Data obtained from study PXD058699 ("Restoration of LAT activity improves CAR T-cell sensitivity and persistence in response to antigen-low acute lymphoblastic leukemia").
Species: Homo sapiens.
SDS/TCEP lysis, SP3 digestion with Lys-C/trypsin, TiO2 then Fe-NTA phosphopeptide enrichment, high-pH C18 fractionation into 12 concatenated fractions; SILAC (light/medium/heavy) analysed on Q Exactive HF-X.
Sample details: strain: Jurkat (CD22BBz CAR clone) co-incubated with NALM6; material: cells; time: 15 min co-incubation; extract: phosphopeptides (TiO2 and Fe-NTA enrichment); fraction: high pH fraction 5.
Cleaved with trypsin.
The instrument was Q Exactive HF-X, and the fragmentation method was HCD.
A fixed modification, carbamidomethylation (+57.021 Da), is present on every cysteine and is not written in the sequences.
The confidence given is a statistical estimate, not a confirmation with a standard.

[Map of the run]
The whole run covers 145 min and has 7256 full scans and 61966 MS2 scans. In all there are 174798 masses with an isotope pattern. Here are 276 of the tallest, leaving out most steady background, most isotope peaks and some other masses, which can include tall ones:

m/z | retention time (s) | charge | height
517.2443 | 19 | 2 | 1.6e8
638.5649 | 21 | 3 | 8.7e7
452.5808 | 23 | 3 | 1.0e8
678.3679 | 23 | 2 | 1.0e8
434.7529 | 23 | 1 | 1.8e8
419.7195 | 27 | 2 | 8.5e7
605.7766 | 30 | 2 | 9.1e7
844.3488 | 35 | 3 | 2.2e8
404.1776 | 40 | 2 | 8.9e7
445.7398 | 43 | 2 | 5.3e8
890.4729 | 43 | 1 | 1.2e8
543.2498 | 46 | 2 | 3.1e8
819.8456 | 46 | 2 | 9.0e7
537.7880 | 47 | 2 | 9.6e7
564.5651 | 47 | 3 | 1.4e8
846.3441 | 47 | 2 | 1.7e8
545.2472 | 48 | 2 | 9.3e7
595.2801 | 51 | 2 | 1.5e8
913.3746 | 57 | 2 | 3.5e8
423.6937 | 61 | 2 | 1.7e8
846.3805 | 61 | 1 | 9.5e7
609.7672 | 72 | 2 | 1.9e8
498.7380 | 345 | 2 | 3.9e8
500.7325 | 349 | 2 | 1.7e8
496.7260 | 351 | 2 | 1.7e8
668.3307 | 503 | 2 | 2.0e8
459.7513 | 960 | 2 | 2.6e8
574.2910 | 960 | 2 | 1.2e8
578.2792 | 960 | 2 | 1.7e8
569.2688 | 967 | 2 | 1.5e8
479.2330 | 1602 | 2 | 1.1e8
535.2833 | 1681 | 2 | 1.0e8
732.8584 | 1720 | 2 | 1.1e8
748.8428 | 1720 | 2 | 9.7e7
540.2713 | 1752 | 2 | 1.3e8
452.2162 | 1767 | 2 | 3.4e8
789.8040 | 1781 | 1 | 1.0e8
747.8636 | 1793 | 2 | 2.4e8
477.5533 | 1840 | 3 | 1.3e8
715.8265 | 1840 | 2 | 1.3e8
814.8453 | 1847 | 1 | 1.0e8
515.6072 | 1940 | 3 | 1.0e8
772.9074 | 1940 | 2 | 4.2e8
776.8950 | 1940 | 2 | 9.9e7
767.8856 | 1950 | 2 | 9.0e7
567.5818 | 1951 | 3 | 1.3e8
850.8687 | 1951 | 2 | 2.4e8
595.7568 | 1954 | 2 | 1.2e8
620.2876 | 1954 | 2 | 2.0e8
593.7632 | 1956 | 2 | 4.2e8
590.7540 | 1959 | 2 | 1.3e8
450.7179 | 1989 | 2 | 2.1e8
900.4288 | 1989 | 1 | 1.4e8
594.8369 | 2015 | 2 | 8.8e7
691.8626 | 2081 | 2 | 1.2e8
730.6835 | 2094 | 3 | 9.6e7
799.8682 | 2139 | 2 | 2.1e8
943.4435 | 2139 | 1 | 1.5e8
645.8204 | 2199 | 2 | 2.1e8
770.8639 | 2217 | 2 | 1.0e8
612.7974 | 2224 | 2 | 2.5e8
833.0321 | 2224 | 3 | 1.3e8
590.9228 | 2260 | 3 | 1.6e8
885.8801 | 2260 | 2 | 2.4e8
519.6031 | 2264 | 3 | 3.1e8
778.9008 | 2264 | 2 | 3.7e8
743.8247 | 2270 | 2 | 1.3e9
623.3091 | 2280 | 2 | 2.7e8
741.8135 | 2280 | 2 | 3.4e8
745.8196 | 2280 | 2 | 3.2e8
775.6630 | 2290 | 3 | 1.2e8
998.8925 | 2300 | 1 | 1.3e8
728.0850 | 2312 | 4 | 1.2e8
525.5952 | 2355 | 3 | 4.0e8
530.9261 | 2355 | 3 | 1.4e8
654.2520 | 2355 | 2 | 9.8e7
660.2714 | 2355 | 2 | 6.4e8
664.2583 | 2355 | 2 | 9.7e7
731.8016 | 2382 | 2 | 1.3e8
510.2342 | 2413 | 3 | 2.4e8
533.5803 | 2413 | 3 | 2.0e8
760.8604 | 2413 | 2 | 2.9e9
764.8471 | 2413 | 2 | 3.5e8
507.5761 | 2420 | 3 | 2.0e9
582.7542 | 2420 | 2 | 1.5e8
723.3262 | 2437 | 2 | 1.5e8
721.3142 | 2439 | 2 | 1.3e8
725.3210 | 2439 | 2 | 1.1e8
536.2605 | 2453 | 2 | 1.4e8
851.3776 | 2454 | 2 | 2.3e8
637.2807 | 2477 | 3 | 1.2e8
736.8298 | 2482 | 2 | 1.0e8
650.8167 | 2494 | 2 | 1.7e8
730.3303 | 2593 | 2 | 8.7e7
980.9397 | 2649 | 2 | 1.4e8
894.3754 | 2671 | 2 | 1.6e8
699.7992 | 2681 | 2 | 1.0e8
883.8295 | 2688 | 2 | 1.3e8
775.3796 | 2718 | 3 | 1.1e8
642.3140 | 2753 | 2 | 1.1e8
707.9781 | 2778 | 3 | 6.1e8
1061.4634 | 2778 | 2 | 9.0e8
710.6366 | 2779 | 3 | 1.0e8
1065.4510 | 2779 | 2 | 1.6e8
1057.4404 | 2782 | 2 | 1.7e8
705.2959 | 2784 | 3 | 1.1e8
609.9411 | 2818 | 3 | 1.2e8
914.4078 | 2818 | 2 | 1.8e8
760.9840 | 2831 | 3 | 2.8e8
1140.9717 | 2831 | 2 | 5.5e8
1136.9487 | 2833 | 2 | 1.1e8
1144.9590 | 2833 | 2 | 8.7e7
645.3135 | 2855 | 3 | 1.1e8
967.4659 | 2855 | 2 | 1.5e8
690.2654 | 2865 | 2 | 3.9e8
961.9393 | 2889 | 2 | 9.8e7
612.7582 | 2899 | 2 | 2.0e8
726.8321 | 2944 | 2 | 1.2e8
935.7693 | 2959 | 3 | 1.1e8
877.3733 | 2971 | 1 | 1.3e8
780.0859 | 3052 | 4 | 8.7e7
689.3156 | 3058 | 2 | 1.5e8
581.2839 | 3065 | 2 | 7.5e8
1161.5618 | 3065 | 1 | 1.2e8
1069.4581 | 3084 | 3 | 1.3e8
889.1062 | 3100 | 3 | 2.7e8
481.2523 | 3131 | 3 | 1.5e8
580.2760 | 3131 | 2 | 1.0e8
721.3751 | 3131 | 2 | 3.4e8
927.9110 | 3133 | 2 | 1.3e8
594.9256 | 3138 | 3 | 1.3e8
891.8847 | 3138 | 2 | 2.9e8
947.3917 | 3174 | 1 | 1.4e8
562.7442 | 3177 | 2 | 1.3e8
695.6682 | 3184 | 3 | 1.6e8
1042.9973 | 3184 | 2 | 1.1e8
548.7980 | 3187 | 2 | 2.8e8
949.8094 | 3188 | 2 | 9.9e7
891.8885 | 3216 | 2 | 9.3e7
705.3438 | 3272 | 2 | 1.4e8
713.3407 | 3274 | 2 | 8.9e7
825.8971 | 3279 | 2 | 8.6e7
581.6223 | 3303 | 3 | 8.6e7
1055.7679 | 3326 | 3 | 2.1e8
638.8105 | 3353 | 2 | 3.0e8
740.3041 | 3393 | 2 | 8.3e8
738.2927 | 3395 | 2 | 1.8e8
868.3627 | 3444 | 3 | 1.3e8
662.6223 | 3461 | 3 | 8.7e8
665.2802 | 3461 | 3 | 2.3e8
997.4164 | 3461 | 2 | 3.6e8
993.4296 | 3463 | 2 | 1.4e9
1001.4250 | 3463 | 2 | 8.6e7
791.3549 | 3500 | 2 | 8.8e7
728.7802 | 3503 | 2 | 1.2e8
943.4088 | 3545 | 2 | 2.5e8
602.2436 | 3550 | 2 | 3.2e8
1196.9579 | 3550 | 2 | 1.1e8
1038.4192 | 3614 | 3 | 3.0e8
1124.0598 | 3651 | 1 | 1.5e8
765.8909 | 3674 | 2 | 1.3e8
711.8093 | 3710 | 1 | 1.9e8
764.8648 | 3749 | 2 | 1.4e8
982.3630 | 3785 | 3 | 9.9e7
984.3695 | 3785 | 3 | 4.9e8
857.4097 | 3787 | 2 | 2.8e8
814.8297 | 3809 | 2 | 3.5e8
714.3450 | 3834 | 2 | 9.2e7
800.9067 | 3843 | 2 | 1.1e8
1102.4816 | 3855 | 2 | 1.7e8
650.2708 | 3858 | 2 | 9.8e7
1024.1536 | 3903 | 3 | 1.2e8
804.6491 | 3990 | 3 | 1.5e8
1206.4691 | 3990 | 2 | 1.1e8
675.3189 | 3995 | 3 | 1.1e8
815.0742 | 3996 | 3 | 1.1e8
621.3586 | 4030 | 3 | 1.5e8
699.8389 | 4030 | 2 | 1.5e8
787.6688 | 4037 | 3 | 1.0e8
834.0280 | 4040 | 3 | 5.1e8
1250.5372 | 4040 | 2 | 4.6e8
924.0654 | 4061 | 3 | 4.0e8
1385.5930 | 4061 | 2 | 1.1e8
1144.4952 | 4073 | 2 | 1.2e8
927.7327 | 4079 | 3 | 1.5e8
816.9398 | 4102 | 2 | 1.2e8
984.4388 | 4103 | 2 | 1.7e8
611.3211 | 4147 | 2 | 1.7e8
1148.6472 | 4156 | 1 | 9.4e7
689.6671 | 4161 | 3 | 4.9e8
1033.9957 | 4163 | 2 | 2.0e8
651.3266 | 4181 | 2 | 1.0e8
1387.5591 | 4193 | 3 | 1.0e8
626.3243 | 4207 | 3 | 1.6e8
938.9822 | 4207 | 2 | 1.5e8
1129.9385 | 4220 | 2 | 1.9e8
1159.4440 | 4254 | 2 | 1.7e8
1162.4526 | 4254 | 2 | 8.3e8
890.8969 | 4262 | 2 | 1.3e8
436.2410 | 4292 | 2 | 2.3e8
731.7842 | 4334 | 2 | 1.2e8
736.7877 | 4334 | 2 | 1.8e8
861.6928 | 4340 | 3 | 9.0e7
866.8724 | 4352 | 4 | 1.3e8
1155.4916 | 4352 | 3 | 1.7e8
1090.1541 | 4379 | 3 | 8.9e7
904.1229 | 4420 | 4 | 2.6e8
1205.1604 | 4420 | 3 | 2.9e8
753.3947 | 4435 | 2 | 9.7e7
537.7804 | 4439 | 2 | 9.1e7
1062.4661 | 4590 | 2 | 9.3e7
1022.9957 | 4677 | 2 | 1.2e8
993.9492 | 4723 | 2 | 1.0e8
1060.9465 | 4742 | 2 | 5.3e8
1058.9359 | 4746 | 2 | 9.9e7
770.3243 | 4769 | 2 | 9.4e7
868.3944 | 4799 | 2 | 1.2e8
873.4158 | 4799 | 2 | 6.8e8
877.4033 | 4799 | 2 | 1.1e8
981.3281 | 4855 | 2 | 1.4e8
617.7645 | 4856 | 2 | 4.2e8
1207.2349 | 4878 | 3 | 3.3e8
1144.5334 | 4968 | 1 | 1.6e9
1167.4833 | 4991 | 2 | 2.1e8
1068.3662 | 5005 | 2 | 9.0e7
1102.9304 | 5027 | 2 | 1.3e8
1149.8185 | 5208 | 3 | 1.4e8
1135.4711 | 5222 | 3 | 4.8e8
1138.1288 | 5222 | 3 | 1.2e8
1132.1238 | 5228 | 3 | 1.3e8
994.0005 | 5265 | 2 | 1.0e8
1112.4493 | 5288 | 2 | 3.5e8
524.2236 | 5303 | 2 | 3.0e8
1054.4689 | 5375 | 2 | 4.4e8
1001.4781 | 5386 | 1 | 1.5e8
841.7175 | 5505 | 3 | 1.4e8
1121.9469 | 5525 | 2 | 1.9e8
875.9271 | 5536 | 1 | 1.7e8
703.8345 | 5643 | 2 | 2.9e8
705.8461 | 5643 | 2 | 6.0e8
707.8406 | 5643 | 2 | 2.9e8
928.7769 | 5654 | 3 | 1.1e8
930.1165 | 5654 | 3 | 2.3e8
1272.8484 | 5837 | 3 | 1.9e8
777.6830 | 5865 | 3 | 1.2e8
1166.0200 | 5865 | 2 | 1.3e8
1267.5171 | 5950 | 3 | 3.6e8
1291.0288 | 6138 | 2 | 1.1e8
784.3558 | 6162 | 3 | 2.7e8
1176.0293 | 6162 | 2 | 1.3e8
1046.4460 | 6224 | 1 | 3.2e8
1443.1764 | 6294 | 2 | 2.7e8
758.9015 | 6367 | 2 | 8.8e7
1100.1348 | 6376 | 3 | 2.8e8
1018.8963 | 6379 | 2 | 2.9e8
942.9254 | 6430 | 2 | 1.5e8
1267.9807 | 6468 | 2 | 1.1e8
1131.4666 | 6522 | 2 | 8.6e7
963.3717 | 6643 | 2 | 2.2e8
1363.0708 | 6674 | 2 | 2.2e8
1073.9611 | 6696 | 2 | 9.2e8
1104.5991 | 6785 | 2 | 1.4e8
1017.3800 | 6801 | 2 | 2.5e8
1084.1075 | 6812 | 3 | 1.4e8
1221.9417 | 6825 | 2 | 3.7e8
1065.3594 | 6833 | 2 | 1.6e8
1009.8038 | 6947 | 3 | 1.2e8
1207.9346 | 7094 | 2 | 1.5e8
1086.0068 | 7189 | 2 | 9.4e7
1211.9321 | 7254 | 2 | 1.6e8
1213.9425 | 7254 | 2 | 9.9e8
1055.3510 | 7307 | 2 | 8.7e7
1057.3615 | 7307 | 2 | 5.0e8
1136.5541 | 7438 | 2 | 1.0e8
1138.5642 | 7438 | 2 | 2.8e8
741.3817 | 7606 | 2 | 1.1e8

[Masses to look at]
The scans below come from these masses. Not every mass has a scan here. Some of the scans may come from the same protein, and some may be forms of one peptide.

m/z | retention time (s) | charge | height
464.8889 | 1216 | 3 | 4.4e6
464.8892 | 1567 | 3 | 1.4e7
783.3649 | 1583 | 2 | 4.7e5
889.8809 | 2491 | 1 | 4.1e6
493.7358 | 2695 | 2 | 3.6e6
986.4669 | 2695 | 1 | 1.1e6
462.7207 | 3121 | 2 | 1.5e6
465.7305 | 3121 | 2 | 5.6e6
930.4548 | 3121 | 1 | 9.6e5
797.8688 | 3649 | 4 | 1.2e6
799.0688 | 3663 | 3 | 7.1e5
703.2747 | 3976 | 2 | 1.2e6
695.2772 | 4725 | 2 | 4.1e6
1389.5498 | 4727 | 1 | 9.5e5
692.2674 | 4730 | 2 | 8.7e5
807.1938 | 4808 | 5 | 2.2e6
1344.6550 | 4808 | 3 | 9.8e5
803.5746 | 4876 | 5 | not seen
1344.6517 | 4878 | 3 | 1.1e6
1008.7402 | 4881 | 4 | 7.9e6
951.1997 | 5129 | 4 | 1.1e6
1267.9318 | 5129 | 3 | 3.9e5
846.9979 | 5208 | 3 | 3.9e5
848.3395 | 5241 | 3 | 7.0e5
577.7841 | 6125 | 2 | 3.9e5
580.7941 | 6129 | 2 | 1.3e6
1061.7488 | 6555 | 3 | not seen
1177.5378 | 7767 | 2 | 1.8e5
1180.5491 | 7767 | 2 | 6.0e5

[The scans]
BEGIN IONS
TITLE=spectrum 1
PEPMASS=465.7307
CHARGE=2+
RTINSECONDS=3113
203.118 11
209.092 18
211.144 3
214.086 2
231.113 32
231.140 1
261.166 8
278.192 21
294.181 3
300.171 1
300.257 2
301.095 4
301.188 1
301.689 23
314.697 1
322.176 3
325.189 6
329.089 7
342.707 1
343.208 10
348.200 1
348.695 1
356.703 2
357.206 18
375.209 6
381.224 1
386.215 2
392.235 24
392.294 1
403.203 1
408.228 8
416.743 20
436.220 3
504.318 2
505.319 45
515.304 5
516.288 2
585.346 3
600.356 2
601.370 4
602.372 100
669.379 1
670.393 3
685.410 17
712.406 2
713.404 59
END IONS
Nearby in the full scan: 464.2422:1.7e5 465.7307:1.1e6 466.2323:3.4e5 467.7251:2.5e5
Fragment annotation:
  278.192 y2 +PR[Label:13C(6)]
  392.235 y3 +N
  505.319 y4 +L
  602.372 y5 +P
  301.689 y5^2+
  329.089 b2 +FT[Phospho]
  261.166 y2-NH3
  375.209 y3-NH3
  585.346 y5-NH3
  685.410 y6-H3PO4
  343.208 y6-H3PO4^2+
  231.113 b2-H3PO4
  301.095 a2
  416.743 p-H3PO4^2+
  211.144 int PL
  325.189 int PLN
Top hit: FT[Phospho]PLNPR[Label:13C(6)] [very strong, 99%]

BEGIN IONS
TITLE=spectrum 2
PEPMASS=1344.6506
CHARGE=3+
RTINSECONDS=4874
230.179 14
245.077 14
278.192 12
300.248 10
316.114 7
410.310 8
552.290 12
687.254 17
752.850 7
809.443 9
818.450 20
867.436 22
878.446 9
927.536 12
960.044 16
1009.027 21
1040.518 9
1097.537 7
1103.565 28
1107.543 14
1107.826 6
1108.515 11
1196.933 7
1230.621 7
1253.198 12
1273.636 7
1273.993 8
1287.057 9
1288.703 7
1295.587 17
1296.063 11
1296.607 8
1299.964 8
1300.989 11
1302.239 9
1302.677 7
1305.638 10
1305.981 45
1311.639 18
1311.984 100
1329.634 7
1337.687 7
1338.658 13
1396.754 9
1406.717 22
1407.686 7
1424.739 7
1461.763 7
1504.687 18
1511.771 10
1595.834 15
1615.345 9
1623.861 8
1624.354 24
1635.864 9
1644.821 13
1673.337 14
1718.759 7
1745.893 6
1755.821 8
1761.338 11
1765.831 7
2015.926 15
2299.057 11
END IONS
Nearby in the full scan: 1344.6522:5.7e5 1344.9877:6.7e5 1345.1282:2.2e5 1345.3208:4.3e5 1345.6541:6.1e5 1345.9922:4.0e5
Fragment annotation:
  278.192 y2 +PR[Label:13C(6)]
  410.310 y3 +K[Label:2H(4)]
  1040.518 y9
  1504.687 y13
  752.850 y13^2+
  867.436 y15^2+ +PK[Label:2H(4)]
  1009.027 y18^2+ +GLL
  1337.687 y24^2+
  1644.821 y30^2+
  1673.337 y31^2+ +G
  245.077 b2 +DE
  316.114 b3 +A
  687.254 b6 +QNE
  2015.926 b19
  2299.057 b22 +GLL
  1406.717 y13-H3PO4
  1635.864 y15-H3PO4
  818.450 y15-H3PO4^2+
  960.044 y18-H3PO4^2+
  1253.198 y23-H3PO4^2+
  1288.703 y24-H3PO4^2+
  1396.754 y26-H3PO4^2+
  1595.834 y30-H3PO4^2+
  1624.354 y31-H3PO4^2+
  1745.893 y33-H3PO4^2+
  1311.984 p-H3PO4^3+
  1338.658 p-H2O^3+
  230.179 int PK[Label:2H(4)]
Top hit: DEAQNEGPATESEAPLK[Label:2H(4)]EDGLLPK[Label:2H(4)]PLSS[Phospho]GGEEEEK[Label:2H(4)]PR[Label:13C(6)] [weak, 55%]; alternatively DEAQNEGPATESEAPLK[Label:2H(4)]EDGLLPK[Label:2H(4)]PLS[Phospho]SGGEEEEK[Label:2H(4)]PR[Label:13C(6)] [very weak, 30%]
These differ only in where the modification sits.

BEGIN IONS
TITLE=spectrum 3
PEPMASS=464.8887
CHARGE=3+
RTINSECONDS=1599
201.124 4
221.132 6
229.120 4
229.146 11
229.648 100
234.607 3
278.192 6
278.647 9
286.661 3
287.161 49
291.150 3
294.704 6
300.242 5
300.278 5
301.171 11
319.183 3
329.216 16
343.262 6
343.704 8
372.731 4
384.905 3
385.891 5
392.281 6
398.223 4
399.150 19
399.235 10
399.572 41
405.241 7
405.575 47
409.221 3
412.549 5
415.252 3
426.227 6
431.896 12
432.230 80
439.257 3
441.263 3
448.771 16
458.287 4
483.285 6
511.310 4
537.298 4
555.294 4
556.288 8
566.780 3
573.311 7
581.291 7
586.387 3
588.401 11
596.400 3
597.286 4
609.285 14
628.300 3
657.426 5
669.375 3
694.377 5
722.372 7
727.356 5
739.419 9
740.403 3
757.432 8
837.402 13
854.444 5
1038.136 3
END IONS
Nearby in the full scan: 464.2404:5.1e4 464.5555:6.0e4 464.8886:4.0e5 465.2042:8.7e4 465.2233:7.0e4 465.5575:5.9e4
Fragment annotation: none made
Top hit: none found

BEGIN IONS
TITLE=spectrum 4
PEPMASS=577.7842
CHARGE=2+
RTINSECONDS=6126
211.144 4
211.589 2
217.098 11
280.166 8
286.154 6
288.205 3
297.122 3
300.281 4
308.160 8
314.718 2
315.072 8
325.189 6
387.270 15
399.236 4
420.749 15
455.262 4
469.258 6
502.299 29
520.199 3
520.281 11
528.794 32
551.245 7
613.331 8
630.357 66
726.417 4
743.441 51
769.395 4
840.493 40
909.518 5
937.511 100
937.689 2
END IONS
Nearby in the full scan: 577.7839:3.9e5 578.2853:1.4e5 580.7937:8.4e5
Fragment annotation:
  288.205 y2 +LR
  387.270 y3 +V
  502.299 y4 +D
  630.357 y5 +Q
  743.441 y6 +L
  840.493 y7 +P
  420.749 y7^2+
  315.072 b2 +FS[Phospho]
  613.331 y5-NH3
  726.417 y6-NH3
  909.518 y8-H3PO4
  455.262 y8-H3PO4^2+
  217.098 b2-H3PO4
  769.395 b7-H3PO4
  528.794 p-H3PO4^2+
  211.144 int PL
Top hit: FS[Phospho]PLQDVLR [very strong, 99%]

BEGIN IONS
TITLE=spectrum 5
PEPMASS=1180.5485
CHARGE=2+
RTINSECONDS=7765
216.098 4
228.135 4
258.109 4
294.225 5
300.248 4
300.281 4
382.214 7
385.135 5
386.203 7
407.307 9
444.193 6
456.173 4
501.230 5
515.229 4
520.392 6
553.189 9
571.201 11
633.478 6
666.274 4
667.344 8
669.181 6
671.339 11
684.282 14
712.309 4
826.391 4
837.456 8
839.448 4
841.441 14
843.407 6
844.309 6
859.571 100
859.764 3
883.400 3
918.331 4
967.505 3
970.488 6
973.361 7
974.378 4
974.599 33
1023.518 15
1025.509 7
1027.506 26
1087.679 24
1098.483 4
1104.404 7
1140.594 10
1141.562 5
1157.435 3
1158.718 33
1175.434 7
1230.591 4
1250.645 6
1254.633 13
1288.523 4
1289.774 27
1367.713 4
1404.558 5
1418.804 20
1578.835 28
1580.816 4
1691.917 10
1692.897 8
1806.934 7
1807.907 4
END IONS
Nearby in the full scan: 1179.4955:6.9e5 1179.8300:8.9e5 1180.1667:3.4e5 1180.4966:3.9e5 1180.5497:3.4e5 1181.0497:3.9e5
Fragment annotation:
  294.225 y2 +LR[Label:13C(6)]
  407.307 y3 +L
  520.392 y4 +L
  633.478 y5 +L
  859.571 y7 +PE
  974.599 y8 +D
  1087.679 y9 +L
  1158.718 y10 +A
  1289.774 y11 +M
  1418.804 y12 +E
  1578.835 y13 +C
  1691.917 y14 +L
  1806.934 y15 +D
  258.109 b3 +GEA
  669.181 b6 +S[Phospho]ED
  837.456 y14-H2O^2+
  456.173 b5-H3PO4
  571.201 b6-H3PO4
  684.282 b7-H3PO4
  844.309 b8-H3PO4
  973.361 b9-H3PO4
  1104.404 b10-H3PO4
  1175.434 b11-H3PO4
  1288.523 b12-H3PO4
Top hit: GEAS[Phospho]EDLCEMALDPELLLLR[Label:13C(6)] [very strong, 99%]

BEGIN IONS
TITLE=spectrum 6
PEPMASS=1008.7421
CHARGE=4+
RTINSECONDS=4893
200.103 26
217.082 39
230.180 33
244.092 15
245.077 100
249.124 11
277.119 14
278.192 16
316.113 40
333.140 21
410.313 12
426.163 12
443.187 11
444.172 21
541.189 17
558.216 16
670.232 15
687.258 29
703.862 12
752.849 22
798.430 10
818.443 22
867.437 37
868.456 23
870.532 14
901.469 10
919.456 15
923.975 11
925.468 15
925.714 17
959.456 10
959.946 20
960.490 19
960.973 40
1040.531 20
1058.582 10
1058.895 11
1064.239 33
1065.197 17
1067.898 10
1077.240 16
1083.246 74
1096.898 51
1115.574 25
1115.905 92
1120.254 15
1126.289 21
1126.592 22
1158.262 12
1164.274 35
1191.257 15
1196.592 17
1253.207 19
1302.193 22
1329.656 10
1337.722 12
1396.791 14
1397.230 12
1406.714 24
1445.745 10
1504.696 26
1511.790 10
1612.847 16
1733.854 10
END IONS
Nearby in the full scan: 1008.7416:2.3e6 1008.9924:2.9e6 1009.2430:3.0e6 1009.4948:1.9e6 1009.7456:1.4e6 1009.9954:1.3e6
Fragment annotation:
  278.192 y2 +PR[Label:13C(6)]
  410.313 y3 +K[Label:2H(4)]
  1040.531 y9
  1504.696 y13
  752.849 y13^2+
  1733.854 y15 +PK[Label:2H(4)]
  867.437 y15^2+
  923.975 y16^2+ +L
  798.430 y21^3+
  1302.193 y23^2+ +PL
  868.456 y23^3+
  1337.722 y24^2+ +A
  1445.745 y26^2+ +SE
  1096.898 y30^3+
  1115.905 y31^3+ +G
  245.077 b2 +DE
  316.113 b3 +A
  444.172 b4 +Q
  558.216 b5 +N
  687.258 b6 +E
  1196.592 y11-H3PO4
  1406.714 y13-H3PO4
  703.862 y13-H3PO4^2+
  818.443 y15-H3PO4^2+
  1253.207 y23-H3PO4^2+
  1511.790 y28-H3PO4^2+
  426.163 b4-H2O
  541.189 b5-NH3
  670.232 b6-NH3
  217.082 a2
  200.103 int AQ
  230.180 int PK[Label:2H(4)]
  244.092 int NE
  443.187 int EAQN
Top hit: DEAQNEGPATESEAPLK[Label:2H(4)]EDGLLPK[Label:2H(4)]PLSS[Phospho]GGEEEEK[Label:2H(4)]PR[Label:13C(6)] [moderate, 65%]; alternatively DEAQNEGPATESEAPLK[Label:2H(4)]EDGLLPK[Label:2H(4)]PLS[Phospho]SGGEEEEK[Label:2H(4)]PR[Label:13C(6)] [very weak, 35%]
These differ only in where the modification sits.

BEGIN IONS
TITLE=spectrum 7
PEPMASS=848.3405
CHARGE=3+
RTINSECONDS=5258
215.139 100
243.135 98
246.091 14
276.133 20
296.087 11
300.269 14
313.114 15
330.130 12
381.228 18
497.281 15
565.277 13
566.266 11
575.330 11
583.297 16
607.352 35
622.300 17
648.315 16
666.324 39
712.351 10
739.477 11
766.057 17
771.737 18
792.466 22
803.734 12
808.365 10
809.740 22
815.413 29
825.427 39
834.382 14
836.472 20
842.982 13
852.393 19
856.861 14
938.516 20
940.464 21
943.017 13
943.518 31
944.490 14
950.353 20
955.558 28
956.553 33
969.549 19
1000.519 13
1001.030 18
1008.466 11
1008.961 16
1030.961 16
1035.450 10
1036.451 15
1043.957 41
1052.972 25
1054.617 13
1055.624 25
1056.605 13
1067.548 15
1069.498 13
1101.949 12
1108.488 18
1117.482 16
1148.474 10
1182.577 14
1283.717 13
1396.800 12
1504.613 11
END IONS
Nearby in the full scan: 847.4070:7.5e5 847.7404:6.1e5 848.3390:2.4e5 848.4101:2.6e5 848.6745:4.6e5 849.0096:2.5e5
Fragment annotation:
  381.228 y3 +TEK[Label:2H(4)]
  950.353 y8
  243.135 b2 +IE
  825.427 b7
  938.516 b8 +L
  1067.548 b9 +E
  1182.577 b10 +D
  565.277 y5-H3PO4
  666.324 y6-H3PO4
  852.393 y8-H3PO4
  1101.949 y19-H3PO4^2+
  215.139 a2
Top hit: IEFQVHALEDES[Phospho]DGETS[Phospho]DTEK[Label:2H(4)] [moderate, 80%]; alternatively IEFQVHALEDES[Phospho]DGET[Phospho]SDTEK[Label:2H(4)] [very weak, 10%]
These differ only in where the modification sits.

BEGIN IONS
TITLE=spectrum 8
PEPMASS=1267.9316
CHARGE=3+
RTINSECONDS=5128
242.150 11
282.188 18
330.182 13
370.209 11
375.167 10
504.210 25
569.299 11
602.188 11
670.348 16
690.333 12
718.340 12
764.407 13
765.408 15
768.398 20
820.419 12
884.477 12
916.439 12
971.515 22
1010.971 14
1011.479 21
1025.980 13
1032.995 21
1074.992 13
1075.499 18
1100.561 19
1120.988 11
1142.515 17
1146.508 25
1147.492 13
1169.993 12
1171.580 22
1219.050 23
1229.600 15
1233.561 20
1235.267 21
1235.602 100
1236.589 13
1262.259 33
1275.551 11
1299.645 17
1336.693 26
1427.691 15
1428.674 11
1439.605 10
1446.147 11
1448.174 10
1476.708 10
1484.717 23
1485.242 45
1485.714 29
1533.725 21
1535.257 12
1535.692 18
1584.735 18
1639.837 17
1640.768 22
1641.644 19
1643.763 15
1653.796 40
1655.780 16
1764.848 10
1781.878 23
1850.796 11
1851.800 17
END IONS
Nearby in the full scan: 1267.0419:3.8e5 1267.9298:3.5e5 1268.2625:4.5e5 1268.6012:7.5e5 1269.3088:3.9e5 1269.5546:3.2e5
Fragment annotation:
  282.188 y2 +TR[Label:13C(6)]
  569.299 y5 +SAE
  670.348 y6 +T
  884.477 y8 +TL
  971.515 y9 +S
  1100.561 y10 +E
  1171.580 y11 +A
  1299.645 y12 +Q
  1427.691 y13 +Q
  1653.796 y15 +PE
  1781.878 y16 +Q
  1032.995 y19^2+ +PAD
  1233.561 y22^2+ +PHS[Phospho]
  1428.674 y25^2+ +EK[Label:2H(4)]E
  1533.725 y27^2+ +PL
  1336.693 b12
  1010.971 b18^2+
  1074.992 b19^2+ +Q
  765.408 y7-H2O
  1764.848 y16-NH3
  1476.708 y26-NH3^2+
  1484.717 y27-H3PO4^2+
  1535.257 y28-H3PO4^2+
  330.182 b3-H2O
  718.340 b7-H2O
  1639.837 b15-H3PO4
  820.419 b15-H3PO4^2+
  1235.267 p-H3PO4^3+
  1262.259 p-NH3^3+
  1011.479 b18^2+ M+1
  1075.499 b19^2+ M+1
Top hit: LSFASETPLEK[Label:2H(4)]EPHS[Phospho]PADQPEQQAESTLTSAETR[Label:13C(6)] [strong, 90%]

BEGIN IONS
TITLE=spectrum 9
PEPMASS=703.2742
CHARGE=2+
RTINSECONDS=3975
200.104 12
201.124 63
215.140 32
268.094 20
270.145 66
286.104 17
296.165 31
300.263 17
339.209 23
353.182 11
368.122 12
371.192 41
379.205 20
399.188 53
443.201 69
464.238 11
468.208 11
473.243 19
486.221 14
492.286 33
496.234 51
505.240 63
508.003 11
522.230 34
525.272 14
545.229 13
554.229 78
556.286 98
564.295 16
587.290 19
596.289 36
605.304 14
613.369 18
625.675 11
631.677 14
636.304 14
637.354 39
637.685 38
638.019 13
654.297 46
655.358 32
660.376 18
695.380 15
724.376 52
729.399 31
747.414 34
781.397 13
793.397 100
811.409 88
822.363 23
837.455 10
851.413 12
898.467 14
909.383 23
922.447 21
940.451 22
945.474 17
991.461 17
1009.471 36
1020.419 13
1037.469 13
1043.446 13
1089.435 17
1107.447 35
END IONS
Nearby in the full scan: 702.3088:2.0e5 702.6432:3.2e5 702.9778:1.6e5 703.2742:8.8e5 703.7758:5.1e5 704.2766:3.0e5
Fragment annotation:
  296.165 y2 +DR[Label:13C(6)]
  443.201 y3 +M[Oxidation]
  556.286 y4 +I
  655.358 y5 +V
  822.363 y6 +S[Phospho]
  909.383 y7 +S
  201.124 b2 +SL
  368.122 b3 +S[Phospho]
  379.205 y3-CH4SO
  492.286 y4-CH4SO
  637.354 y5-H2O
  724.376 y6-H3PO4
  811.409 y7-H3PO4
  940.451 y8-H3PO4
  1020.419 y8-H2O
  1107.447 y9-H3PO4
  554.229 y9-H3PO4^2+
  270.145 b3-H3PO4
  399.188 b4-H3PO4
  486.221 b5-H3PO4
  654.297 p-H3PO4^2+
Top hit: SLS[Phospho]ESS[Phospho]VIM[Oxidation]DR[Label:13C(6)] [very strong, 98%]

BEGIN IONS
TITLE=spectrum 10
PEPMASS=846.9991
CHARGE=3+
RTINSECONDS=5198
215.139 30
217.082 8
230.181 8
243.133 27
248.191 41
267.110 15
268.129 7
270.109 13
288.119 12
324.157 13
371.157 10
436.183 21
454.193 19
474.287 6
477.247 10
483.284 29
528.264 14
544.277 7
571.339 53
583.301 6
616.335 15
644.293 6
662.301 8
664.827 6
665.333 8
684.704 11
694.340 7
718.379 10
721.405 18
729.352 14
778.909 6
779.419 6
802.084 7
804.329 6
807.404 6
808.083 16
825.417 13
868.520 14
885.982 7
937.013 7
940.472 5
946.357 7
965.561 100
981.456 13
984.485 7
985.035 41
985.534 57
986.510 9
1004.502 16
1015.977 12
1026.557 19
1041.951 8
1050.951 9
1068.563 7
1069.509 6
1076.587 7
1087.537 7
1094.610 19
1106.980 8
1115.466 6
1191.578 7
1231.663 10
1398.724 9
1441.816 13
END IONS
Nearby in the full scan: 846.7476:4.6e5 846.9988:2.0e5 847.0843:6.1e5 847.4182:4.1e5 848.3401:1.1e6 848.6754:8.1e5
Fragment annotation:
  946.357 y8
  243.133 b2 +IE
  825.417 b7
  662.301 y6-H3PO4
  807.404 b7-H2O
  215.139 a2
Top hit: IEFQVHALEDES[Phospho]DGETS[Phospho]DTEK [very weak, 35%]; alternatively IEFQVHALEDES[Phospho]DGET[Phospho]SDTEK [very weak, 15%]; alternatively IEFQVHALEDES[Phospho]DGETSDT[Phospho]EK [very weak, 10%]
These differ only in where the modification sits.

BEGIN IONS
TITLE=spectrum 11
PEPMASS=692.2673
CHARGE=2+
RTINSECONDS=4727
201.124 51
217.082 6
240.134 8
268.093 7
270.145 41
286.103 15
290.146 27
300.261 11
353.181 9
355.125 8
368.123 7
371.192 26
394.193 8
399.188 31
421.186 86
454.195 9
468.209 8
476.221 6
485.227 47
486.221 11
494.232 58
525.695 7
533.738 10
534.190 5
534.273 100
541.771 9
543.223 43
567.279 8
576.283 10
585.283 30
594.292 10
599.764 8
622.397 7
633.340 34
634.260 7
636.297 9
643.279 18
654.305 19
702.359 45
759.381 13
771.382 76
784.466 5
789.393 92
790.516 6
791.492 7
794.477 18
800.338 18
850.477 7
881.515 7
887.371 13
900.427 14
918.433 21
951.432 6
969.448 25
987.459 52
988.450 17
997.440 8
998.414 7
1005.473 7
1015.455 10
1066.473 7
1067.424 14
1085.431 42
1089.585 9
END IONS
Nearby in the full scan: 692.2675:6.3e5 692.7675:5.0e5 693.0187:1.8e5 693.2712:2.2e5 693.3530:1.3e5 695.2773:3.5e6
Against scan 9, this peptide measures about 22.01 Da lighter. Shared peaks include scan 9's b2 and b3. Shifted by that mass: that scan's y3 to 421.186, y4 to 534.273, y5 to 633.340, y6 to 800.338, y7 to 887.371.
Fragment annotation:
  290.146 y2 +DR
  421.186 y3 +M
  534.273 y4 +I
  633.340 y5 +V
  800.338 y6 +S[Phospho]
  887.371 y7 +S
  201.124 b2 +SL
  368.123 b3 +S[Phospho]
  702.359 y6-H3PO4
  789.393 y7-H3PO4
  918.433 y8-H3PO4
  1085.431 y9-H3PO4
  543.223 y9-H3PO4^2+
  599.764 y10-H3PO4^2+
  270.145 b3-H3PO4
  399.188 b4-H3PO4
  486.221 b5-H3PO4
  643.279 p-H3PO4^2+
  217.082 int ES
Top hit: SLS[Phospho]ESS[Phospho]VIMDR [very strong, 99%]

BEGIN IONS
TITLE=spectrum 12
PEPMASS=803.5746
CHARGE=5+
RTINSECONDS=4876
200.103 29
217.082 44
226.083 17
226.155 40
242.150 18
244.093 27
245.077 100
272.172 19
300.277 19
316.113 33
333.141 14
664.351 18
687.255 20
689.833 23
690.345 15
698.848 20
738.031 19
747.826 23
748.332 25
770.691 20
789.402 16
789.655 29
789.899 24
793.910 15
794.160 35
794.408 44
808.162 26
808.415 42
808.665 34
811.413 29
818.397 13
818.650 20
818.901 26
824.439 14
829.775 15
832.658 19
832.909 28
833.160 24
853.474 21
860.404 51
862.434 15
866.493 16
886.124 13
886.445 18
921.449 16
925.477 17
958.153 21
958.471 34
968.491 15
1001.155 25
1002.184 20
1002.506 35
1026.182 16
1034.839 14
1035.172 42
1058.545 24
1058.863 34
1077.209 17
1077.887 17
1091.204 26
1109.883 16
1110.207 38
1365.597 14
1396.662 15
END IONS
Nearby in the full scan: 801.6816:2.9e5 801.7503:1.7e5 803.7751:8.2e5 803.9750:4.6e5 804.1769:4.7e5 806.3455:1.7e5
Fragment annotation:
  272.172 y2 +PR
  747.826 y13^2+
  860.404 y15^2+ +PK
  862.434 y23^3+
  886.124 y24^3+ +A
  958.153 y26^3+ +SE
  1001.155 y27^3+ +E
  1034.839 y28^3+ +T
  1109.883 y31^3+ +GPA
  245.077 b2 +DE
  316.113 b3 +A
  687.255 b6 +QNE
  1396.662 y13-H3PO4
  698.848 y13-H3PO4^2+
  811.413 y15-H3PO4^2+
  217.082 a2
  226.083 int GGE-H2O
  244.093 int GGE
  748.332 y13^2+ M+1
  1035.172 y28^3+ M+1
Top hit: DEAQNEGPATESEAPLKEDGLLPKPLS[Phospho]SGGEEEEKPR [weak, 45%]; alternatively DEAQNEGPATESEAPLKEDGLLPKPLSS[Phospho]GGEEEEKPR [weak, 40%]
These differ only in where the modification sits.

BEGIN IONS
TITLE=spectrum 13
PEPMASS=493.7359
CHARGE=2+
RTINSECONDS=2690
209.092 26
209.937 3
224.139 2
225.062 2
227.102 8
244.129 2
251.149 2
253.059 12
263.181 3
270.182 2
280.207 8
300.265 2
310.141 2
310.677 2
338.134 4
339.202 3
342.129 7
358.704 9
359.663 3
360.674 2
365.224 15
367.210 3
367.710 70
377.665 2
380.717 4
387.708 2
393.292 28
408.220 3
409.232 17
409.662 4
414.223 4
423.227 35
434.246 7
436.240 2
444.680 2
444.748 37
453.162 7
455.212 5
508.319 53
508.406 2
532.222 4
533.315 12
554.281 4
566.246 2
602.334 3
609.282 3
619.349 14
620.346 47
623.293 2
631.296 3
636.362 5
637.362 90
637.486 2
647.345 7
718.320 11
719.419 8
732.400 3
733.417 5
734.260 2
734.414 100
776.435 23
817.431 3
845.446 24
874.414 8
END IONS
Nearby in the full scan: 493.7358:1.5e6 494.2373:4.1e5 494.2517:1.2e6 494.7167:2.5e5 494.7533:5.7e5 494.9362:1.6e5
Fragment annotation:
  280.207 y2 +VR[Label:13C(6)]
  393.292 y3 +L
  508.319 y4 +D
  637.362 y5 +E
  734.414 y6 +P
  367.710 y6^2+
  253.059 b2 +AT[Phospho]
  263.181 y2-NH3
  619.349 y5-H2O
  358.704 y6-H2O^2+
  409.232 y7-H3PO4^2+
  609.282 b6-H3PO4
  225.062 a2
  444.748 p-H3PO4^2+
  209.092 int PE-H2O
  227.102 int PE
  342.129 int PED
  455.212 int PEDL
  554.281 int PEDLV
Top hit: AT[Phospho]PEDLVR[Label:13C(6)] [very strong, 99%]

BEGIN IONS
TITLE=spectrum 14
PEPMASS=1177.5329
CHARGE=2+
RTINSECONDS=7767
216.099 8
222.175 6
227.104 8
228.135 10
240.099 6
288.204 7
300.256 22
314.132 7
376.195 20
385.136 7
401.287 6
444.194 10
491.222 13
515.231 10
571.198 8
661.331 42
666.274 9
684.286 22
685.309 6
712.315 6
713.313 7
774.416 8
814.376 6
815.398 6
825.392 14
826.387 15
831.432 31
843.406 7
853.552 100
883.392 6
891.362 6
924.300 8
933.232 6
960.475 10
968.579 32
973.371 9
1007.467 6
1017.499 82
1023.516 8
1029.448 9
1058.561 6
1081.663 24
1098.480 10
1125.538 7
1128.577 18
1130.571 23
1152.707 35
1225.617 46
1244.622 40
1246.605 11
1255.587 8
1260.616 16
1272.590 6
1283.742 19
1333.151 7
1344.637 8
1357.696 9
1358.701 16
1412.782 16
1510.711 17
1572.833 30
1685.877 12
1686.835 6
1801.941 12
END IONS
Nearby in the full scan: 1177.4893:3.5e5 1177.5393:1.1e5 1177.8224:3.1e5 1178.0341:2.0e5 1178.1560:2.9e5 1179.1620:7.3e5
Compared with scan 5, the neutral mass is about 6.03 Da lighter. Moved by the same mass: that scan's y7 to 853.552, y8 to 968.579, y9 to 1081.663, y10 to 1152.707, y11 to 1283.742.
Fragment annotation:
  288.204 y2 +LR
  401.287 y3 +L
  853.552 y7
  968.579 y8 +D
  1081.663 y9 +L
  1152.707 y10 +A
  1283.742 y11 +M
  1412.782 y12 +E
  240.099 b3-H2O
  571.198 b6-H3PO4
  684.286 b7-H3PO4
Top hit: GEAS[Phospho]EDLCEMALDPELLLLR [very strong, 99%]

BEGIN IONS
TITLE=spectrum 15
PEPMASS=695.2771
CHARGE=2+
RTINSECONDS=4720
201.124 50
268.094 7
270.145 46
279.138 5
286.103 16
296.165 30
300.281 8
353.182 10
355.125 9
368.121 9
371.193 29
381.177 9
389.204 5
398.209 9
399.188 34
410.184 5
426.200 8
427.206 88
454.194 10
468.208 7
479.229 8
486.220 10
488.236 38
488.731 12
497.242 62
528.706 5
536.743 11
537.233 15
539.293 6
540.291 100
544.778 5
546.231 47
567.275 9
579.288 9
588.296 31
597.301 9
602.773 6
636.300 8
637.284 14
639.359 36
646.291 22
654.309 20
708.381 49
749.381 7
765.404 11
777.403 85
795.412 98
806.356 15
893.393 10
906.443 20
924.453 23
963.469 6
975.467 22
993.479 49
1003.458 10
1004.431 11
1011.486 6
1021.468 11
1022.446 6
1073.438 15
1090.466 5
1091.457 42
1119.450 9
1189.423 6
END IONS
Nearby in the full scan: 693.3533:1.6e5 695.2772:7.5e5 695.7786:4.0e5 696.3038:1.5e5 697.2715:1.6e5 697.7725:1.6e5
Compared with scan 11, this peptide measures about 6.02 Da heavier. The peaks in common include that scan's b2 and b3. Shifted by that mass: scan 11's y2 to 296.165, y3 to 427.206, y4 to 540.291, y5 to 639.359, y6 to 806.356.
Fragment annotation:
  296.165 y2 +DR[Label:13C(6)]
  427.206 y3 +M
  540.291 y4 +I
  639.359 y5 +V
  806.356 y6 +S[Phospho]
  893.393 y7 +S
  1189.423 y9 +S[Phospho]E
  201.124 b2 +SL
  368.121 b3 +S[Phospho]
  279.138 y2-NH3
  410.184 y3-NH3
  708.381 y6-H3PO4
  795.412 y7-H3PO4
  398.209 y7-H3PO4^2+
  924.453 y8-H3PO4
  1091.457 y9-H3PO4
  546.231 y9-H3PO4^2+
  602.773 y10-H3PO4^2+
  270.145 b3-H3PO4
  399.188 b4-H3PO4
  486.220 b5-H3PO4
  646.291 p-H3PO4^2+
Top hit: SLS[Phospho]ESS[Phospho]VIMDR[Label:13C(6)] [very strong, 99%]

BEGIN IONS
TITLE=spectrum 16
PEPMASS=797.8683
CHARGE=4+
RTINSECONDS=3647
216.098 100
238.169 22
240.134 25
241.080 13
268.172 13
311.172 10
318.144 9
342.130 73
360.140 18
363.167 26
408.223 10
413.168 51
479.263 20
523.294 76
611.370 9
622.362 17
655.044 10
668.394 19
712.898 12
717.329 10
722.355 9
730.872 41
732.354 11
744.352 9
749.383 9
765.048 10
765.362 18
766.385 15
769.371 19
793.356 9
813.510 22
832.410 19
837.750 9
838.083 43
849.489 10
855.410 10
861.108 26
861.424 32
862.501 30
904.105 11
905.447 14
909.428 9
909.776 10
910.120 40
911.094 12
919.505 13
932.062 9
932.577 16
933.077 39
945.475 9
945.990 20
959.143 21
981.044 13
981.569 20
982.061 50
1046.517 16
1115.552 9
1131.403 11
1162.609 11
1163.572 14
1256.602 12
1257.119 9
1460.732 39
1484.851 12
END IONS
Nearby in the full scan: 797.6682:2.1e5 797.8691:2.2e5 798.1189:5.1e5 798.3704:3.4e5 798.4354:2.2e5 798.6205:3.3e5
Fragment annotation:
  238.169 y2 +SK[Label:2H(4)]
  611.370 y5 +PYI
  668.394 y6 +G
  919.505 y8 +NH
  1163.572 y10 +ED
  1460.732 y13 +PTV
  730.872 y13^2+
  945.990 y17^2+
  1046.517 y19^2+ +SN
  1256.602 y23^2+
  838.083 y23^3+
  216.098 b2 +TN
  363.167 b3 +F
  722.355 y13-NH3^2+
  793.356 p-H2O^4+
  318.144 int GPY
Top hit: TNFFS[Phospho]PGEHSNPSNK[Label:2H(4)]PTVEDNHGPYISK[Label:2H(4)] [strong, 85%]

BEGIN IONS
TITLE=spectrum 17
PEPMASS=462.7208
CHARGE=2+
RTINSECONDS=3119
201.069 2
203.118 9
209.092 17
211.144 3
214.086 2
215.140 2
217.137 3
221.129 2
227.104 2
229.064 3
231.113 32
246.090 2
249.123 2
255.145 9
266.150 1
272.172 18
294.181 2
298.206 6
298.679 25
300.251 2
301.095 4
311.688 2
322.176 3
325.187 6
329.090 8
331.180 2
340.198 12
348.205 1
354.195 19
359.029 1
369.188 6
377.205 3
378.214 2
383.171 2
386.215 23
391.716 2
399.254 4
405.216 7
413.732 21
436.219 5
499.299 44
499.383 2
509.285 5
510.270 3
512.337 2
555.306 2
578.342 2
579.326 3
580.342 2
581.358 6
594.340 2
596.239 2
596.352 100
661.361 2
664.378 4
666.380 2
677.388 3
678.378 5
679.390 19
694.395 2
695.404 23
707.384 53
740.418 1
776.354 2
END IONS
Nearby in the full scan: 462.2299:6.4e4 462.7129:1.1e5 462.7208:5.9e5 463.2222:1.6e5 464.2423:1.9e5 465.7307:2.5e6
Relative to scan 1, this peptide measures about 6.02 Da lighter. Recurring here: that scan's b2. Moved by the same mass, divided by the ion's charge: that scan's y2 to 272.172, y3 to 386.215, y4 to 499.299, y5 to 596.352, y5^2+ to 298.679.
Fragment annotation:
  272.172 y2 +PR
  386.215 y3 +N
  499.299 y4 +L
  596.352 y5 +P
  298.679 y5^2+
  329.090 b2 +FT[Phospho]
  255.145 y2-NH3
  369.188 y3-NH3
  579.326 y5-NH3
  679.390 y6-H3PO4
  340.198 y6-H3PO4^2+
  231.113 b2-H3PO4
  301.095 a2
  413.732 p-H3PO4^2+
  211.144 int PL
  325.187 int PLN
Top hit: FT[Phospho]PLNPR [very strong, 99%]

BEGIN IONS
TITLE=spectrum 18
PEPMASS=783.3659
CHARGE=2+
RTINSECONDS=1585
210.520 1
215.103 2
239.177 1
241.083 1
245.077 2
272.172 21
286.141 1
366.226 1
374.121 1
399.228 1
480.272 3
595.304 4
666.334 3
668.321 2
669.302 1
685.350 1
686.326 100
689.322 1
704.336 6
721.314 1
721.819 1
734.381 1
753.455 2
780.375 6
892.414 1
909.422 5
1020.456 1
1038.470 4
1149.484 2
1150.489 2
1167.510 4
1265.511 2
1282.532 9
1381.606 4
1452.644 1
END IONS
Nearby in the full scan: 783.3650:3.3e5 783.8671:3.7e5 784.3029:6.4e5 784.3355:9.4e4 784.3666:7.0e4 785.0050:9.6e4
Fragment annotation:
  366.226 y3 +NTK[Label:2H(4)]
  480.272 y4 +N
  595.304 y5 +D
  666.334 y6 +A
  780.375 y7 +N
  909.422 y8 +E
  1038.470 y9 +E
  1167.510 y10 +E
  1282.532 y11 +D
  1381.606 y12 +V
  1452.644 y13 +A
  399.228 b4
  1020.456 y9-H2O
  1149.484 y10-H2O
  1150.489 y10-NH3
  1265.511 y11-NH3
  286.141 int AVD
  374.121 int DEE
Top hit: LAVDEEENADNNTK[Label:2H(4)] [very strong, 99%]

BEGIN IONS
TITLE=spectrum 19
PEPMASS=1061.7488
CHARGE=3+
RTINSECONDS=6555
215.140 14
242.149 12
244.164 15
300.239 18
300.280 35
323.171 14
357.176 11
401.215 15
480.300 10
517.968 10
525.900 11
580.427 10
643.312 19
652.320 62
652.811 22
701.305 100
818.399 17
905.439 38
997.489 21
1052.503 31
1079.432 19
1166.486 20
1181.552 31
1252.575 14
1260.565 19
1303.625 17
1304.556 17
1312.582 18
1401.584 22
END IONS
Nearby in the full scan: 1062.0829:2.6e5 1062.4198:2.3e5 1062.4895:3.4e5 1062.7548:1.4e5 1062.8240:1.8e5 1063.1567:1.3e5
Fragment annotation:
  244.164 y2 +PK
  818.399 y7
  905.439 y8 +S
  1052.503 y9 +F
  1181.552 y10 +E
  1312.582 y11 +M
  1166.486 b10
  997.489 b9-H3PO4
  215.140 a2
  357.176 int LQD
Top hit: LEDS[Phospho]EVRSVAS[Phospho]NQS[Phospho]EMEFSSLQDMPK [weak, 45%]; alternatively LEDSEVRS[Phospho]VAS[Phospho]NQS[Phospho]EMEFSSLQDMPK [very weak, 30%]
These differ only in where the modification sits.

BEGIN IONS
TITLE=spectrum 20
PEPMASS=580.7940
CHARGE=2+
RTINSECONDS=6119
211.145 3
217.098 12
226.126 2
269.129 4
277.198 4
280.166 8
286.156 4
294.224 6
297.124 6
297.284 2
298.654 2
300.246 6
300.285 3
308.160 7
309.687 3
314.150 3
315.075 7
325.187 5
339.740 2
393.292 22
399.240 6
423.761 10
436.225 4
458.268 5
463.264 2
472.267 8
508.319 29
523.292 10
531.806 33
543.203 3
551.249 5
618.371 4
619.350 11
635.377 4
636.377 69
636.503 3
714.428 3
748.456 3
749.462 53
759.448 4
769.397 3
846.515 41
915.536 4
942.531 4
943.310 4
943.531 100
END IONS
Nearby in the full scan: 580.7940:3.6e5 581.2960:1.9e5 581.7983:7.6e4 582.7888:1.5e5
Relative to scan 4, the neutral mass is about 6.02 Da heavier. The peaks in common include scan 4's b2. Shifted by that mass: that scan's y2 to 294.224, y3 to 393.292, y4 to 508.319, y5 to 636.377, y6 to 749.462.
Fragment annotation:
  294.224 y2 +LR[Label:13C(6)]
  393.292 y3 +V
  508.319 y4 +D
  636.377 y5 +Q
  749.462 y6 +L
  846.515 y7 +P
  423.761 y7^2+
  315.075 b2 +FS[Phospho]
  277.198 y2-NH3
  618.371 y5-H2O
  619.350 y5-NH3
  309.687 y5-H2O^2+
  915.536 y8-H3PO4
  458.268 y8-H3PO4^2+
  217.098 b2-H3PO4
  314.150 b3-H3PO4
  531.806 p-H3PO4^2+
  211.145 int PL
Top hit: FS[Phospho]PLQDVLR[Label:13C(6)] [very strong, 99%]

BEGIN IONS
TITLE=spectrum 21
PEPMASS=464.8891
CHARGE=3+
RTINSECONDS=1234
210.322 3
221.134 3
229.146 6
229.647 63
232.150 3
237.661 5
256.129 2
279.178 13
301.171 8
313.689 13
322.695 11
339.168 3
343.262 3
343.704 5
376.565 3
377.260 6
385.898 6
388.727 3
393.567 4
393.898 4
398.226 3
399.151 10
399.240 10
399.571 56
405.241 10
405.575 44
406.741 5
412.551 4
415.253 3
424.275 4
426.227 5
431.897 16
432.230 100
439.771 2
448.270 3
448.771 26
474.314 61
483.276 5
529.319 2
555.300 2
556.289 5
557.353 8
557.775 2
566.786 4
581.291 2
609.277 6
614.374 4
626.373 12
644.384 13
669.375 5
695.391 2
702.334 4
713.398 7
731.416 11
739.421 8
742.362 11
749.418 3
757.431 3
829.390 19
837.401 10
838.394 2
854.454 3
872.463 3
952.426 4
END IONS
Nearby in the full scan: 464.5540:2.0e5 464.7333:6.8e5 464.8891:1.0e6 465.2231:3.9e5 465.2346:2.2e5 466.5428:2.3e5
Fragment annotation: none made
Top hit: unassigned

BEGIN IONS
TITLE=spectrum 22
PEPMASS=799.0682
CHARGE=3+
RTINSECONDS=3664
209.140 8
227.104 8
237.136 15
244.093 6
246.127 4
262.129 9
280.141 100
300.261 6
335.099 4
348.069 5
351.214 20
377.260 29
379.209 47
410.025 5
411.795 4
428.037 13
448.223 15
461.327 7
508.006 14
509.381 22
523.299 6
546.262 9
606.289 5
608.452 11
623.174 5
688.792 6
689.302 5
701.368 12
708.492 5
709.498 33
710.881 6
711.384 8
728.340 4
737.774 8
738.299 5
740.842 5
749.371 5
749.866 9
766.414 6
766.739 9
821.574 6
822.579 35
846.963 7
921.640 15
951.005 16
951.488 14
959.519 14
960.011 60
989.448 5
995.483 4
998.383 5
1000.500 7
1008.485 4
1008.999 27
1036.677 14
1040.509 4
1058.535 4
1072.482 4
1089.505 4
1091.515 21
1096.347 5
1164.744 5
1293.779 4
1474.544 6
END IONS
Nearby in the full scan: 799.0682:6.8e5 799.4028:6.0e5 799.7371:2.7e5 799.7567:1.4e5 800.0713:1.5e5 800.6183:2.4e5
Fragment annotation:
  377.260 y3 +PVR[Label:13C(6)]
  509.381 y4 +K[Label:2H(4)]
  608.452 y5 +V
  709.498 y6 +T
  822.579 y7 +L
  411.795 y7^2+
  461.327 y8^2+ +V
  1036.677 y9 +D
  1164.744 y10 +Q
  1293.779 y11 +E
  1008.999 y17^2+
  1058.535 y18^2+ +V
  280.141 b3 +AAH
  379.209 b4 +V
  1474.544 b13
  737.774 b13^2+
  846.963 y15-H3PO4^2+
  960.011 y17-H3PO4^2+
  262.129 b3-H2O
  688.792 b13-H3PO4^2+
  351.214 a4
  766.414 p-H3PO4^3+
  209.140 int HV-CO
  227.104 int PE
  237.136 int HV
  244.093 int EN
  623.174 int PENS[Phospho]D
Top hit: AAHVPENS[Phospho]DTEQDVLTVK[Label:2H(4)]PVR[Label:13C(6)] [moderate, 75%]; alternatively AAHVPENSDT[Phospho]EQDVLTVK[Label:2H(4)]PVR[Label:13C(6)] [very weak, 20%]
These differ only in where the modification sits.

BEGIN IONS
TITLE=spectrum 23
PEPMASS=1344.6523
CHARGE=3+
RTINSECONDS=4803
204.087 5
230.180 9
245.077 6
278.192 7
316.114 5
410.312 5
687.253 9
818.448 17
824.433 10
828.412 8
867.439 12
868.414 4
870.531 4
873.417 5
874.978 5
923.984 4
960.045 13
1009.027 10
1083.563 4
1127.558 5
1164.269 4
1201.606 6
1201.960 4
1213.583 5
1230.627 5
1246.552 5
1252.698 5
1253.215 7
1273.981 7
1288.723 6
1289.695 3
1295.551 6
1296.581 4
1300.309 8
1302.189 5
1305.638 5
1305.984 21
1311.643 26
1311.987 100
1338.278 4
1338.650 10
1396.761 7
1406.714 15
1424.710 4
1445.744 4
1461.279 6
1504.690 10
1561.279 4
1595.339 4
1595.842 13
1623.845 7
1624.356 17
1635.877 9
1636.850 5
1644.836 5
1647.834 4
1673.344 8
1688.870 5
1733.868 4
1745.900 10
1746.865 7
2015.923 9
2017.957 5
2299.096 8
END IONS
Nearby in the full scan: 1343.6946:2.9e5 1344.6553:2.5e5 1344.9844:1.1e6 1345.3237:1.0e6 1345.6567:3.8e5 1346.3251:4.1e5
Fragment annotation:
  278.192 y2 +PR[Label:13C(6)]
  410.312 y3 +K[Label:2H(4)]
  1127.558 y10
  1504.690 y13 +PLS[Phospho]
  1733.868 y15 +PK[Label:2H(4)]
  867.439 y15^2+
  923.984 y16^2+ +L
  1009.027 y18^2+ +GL
  1302.189 y23^2+
  1445.744 y26^2+ +SEA
  1644.836 y30^2+
  1673.344 y31^2+ +G
  245.077 b2 +DE
  316.114 b3 +A
  687.253 b6 +QNE
  2015.923 b19
  2299.096 b22 +GLL
  1406.714 y13-H3PO4
  1635.877 y15-H3PO4
  818.448 y15-H3PO4^2+
  874.978 y16-H3PO4^2+
  960.045 y18-H3PO4^2+
  1253.215 y23-H3PO4^2+
  1288.723 y24-H3PO4^2+
  1396.761 y26-H3PO4^2+
  1461.279 y27-H3PO4^2+
  1595.842 y30-H3PO4^2+
  1624.356 y31-H3PO4^2+
  1688.870 y32-H3PO4^2+
  1745.900 y33-H3PO4^2+
  1311.987 p-H3PO4^3+
  1338.650 p-H2O^3+
  230.180 int PK[Label:2H(4)]
Top hit: DEAQNEGPATESEAPLK[Label:2H(4)]EDGLLPK[Label:2H(4)]PLS[Phospho]SGGEEEEK[Label:2H(4)]PR[Label:13C(6)] [strong, 85%]

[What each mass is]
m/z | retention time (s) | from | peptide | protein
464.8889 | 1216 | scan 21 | unassigned | -
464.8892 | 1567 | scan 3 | unassigned | -
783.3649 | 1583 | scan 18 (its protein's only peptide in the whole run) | LAVDEEENADNNTK[Label:2H(4)] | TFRC (rests on one peptide)
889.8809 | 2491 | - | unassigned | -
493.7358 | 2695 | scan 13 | AT[Phospho]PEDLVR[Label:13C(6)] | SPICE1
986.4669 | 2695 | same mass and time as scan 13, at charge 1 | AT[Phospho]PEDLVR[Label:13C(6)] | SPICE1
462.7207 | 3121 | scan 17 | FT[Phospho]PLNPR | SPICE1
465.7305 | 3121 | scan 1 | FT[Phospho]PLNPR[Label:13C(6)] | SPICE1
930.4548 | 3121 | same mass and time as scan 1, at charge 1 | FT[Phospho]PLNPR[Label:13C(6)] | SPICE1
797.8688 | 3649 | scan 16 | TNFFS[Phospho]PGEHSNPSNK[Label:2H(4)]PTVEDNHGPYISK[Label:2H(4)] | ZNF106
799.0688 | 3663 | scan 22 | AAHVPENS[Phospho]DTEQDVLTVK[Label:2H(4)]PVR[Label:13C(6)] (site uncertain) | ZNF106
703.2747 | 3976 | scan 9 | SLS[Phospho]ESS[Phospho]VIM[Oxidation]DR[Label:13C(6)] | ZNF106
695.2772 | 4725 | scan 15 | SLS[Phospho]ESS[Phospho]VIMDR[Label:13C(6)] | ZNF106
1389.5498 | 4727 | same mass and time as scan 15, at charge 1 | SLS[Phospho]ESS[Phospho]VIMDR[Label:13C(6)] | ZNF106
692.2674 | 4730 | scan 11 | SLS[Phospho]ESS[Phospho]VIMDR | ZNF106
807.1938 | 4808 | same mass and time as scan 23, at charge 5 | DEAQNEGPATESEAPLK[Label:2H(4)]EDGLLPK[Label:2H(4)]PLS[Phospho]SGGEEEEK[Label:2H(4)]PR[Label:13C(6)] | CCAR2
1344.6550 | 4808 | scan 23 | DEAQNEGPATESEAPLK[Label:2H(4)]EDGLLPK[Label:2H(4)]PLS[Phospho]SGGEEEEK[Label:2H(4)]PR[Label:13C(6)] | CCAR2
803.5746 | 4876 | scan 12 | DEAQNEGPATESEAPLKEDGLLPKPLS[Phospho]SGGEEEEKPR (site uncertain) | CCAR2
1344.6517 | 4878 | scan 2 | DEAQNEGPATESEAPLK[Label:2H(4)]EDGLLPK[Label:2H(4)]PLSS[Phospho]GGEEEEK[Label:2H(4)]PR[Label:13C(6)] (site uncertain) | CCAR2
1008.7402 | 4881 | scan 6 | DEAQNEGPATESEAPLK[Label:2H(4)]EDGLLPK[Label:2H(4)]PLSS[Phospho]GGEEEEK[Label:2H(4)]PR[Label:13C(6)] (site uncertain) | CCAR2
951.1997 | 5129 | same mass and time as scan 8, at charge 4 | LSFASETPLEK[Label:2H(4)]EPHS[Phospho]PADQPEQQAESTLTSAETR[Label:13C(6)] | ZNF106
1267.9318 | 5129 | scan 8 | LSFASETPLEK[Label:2H(4)]EPHS[Phospho]PADQPEQQAESTLTSAETR[Label:13C(6)] | ZNF106
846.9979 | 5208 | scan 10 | IEFQVHALEDES[Phospho]DGETS[Phospho]DTEK (only a guess) | ZNF106, if the peptide is right
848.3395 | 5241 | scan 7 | IEFQVHALEDES[Phospho]DGETS[Phospho]DTEK[Label:2H(4)] (site uncertain) | ZNF106
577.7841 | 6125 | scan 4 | FS[Phospho]PLQDVLR | SPICE1
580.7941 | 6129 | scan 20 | FS[Phospho]PLQDVLR[Label:13C(6)] | SPICE1
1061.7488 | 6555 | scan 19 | LEDS[Phospho]EVRSVAS[Phospho]NQS[Phospho]EMEFSSLQDMPK (only a guess) | CCAR2, if the peptide is right
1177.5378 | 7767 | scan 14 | GEAS[Phospho]EDLCEMALDPELLLLR | CCAR2
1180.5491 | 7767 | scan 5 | GEAS[Phospho]EDLCEMALDPELLLLR[Label:13C(6)] | CCAR2

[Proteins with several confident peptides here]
- Scans 1, 4, 13, 17 and 20: 3 peptides of Spindle and centriole-associated protein 1 (SPICE1, Q8N0Z3). These scans cover residues 44-51, 547-555 and 830-836 of its 855 residues.
- Scans 2, 5, 6, 12, 14 and 23: 2 peptides of Cell cycle and apoptosis regulator protein 2 (CCAR2, Q8N163). These scans cover residues 600-656 of its 923 residues. Scan 19 may belong here too.
- Scans 7, 8, 9, 11, 15, 16 and 22: 5 peptides of Zinc finger protein 106 (ZNF106, Q9H2Y7). These scans cover residues 478-505, 579-599, 859-869, 1314-1347 and 1363-1383 of its 1883 residues. Scan 10 may belong here too.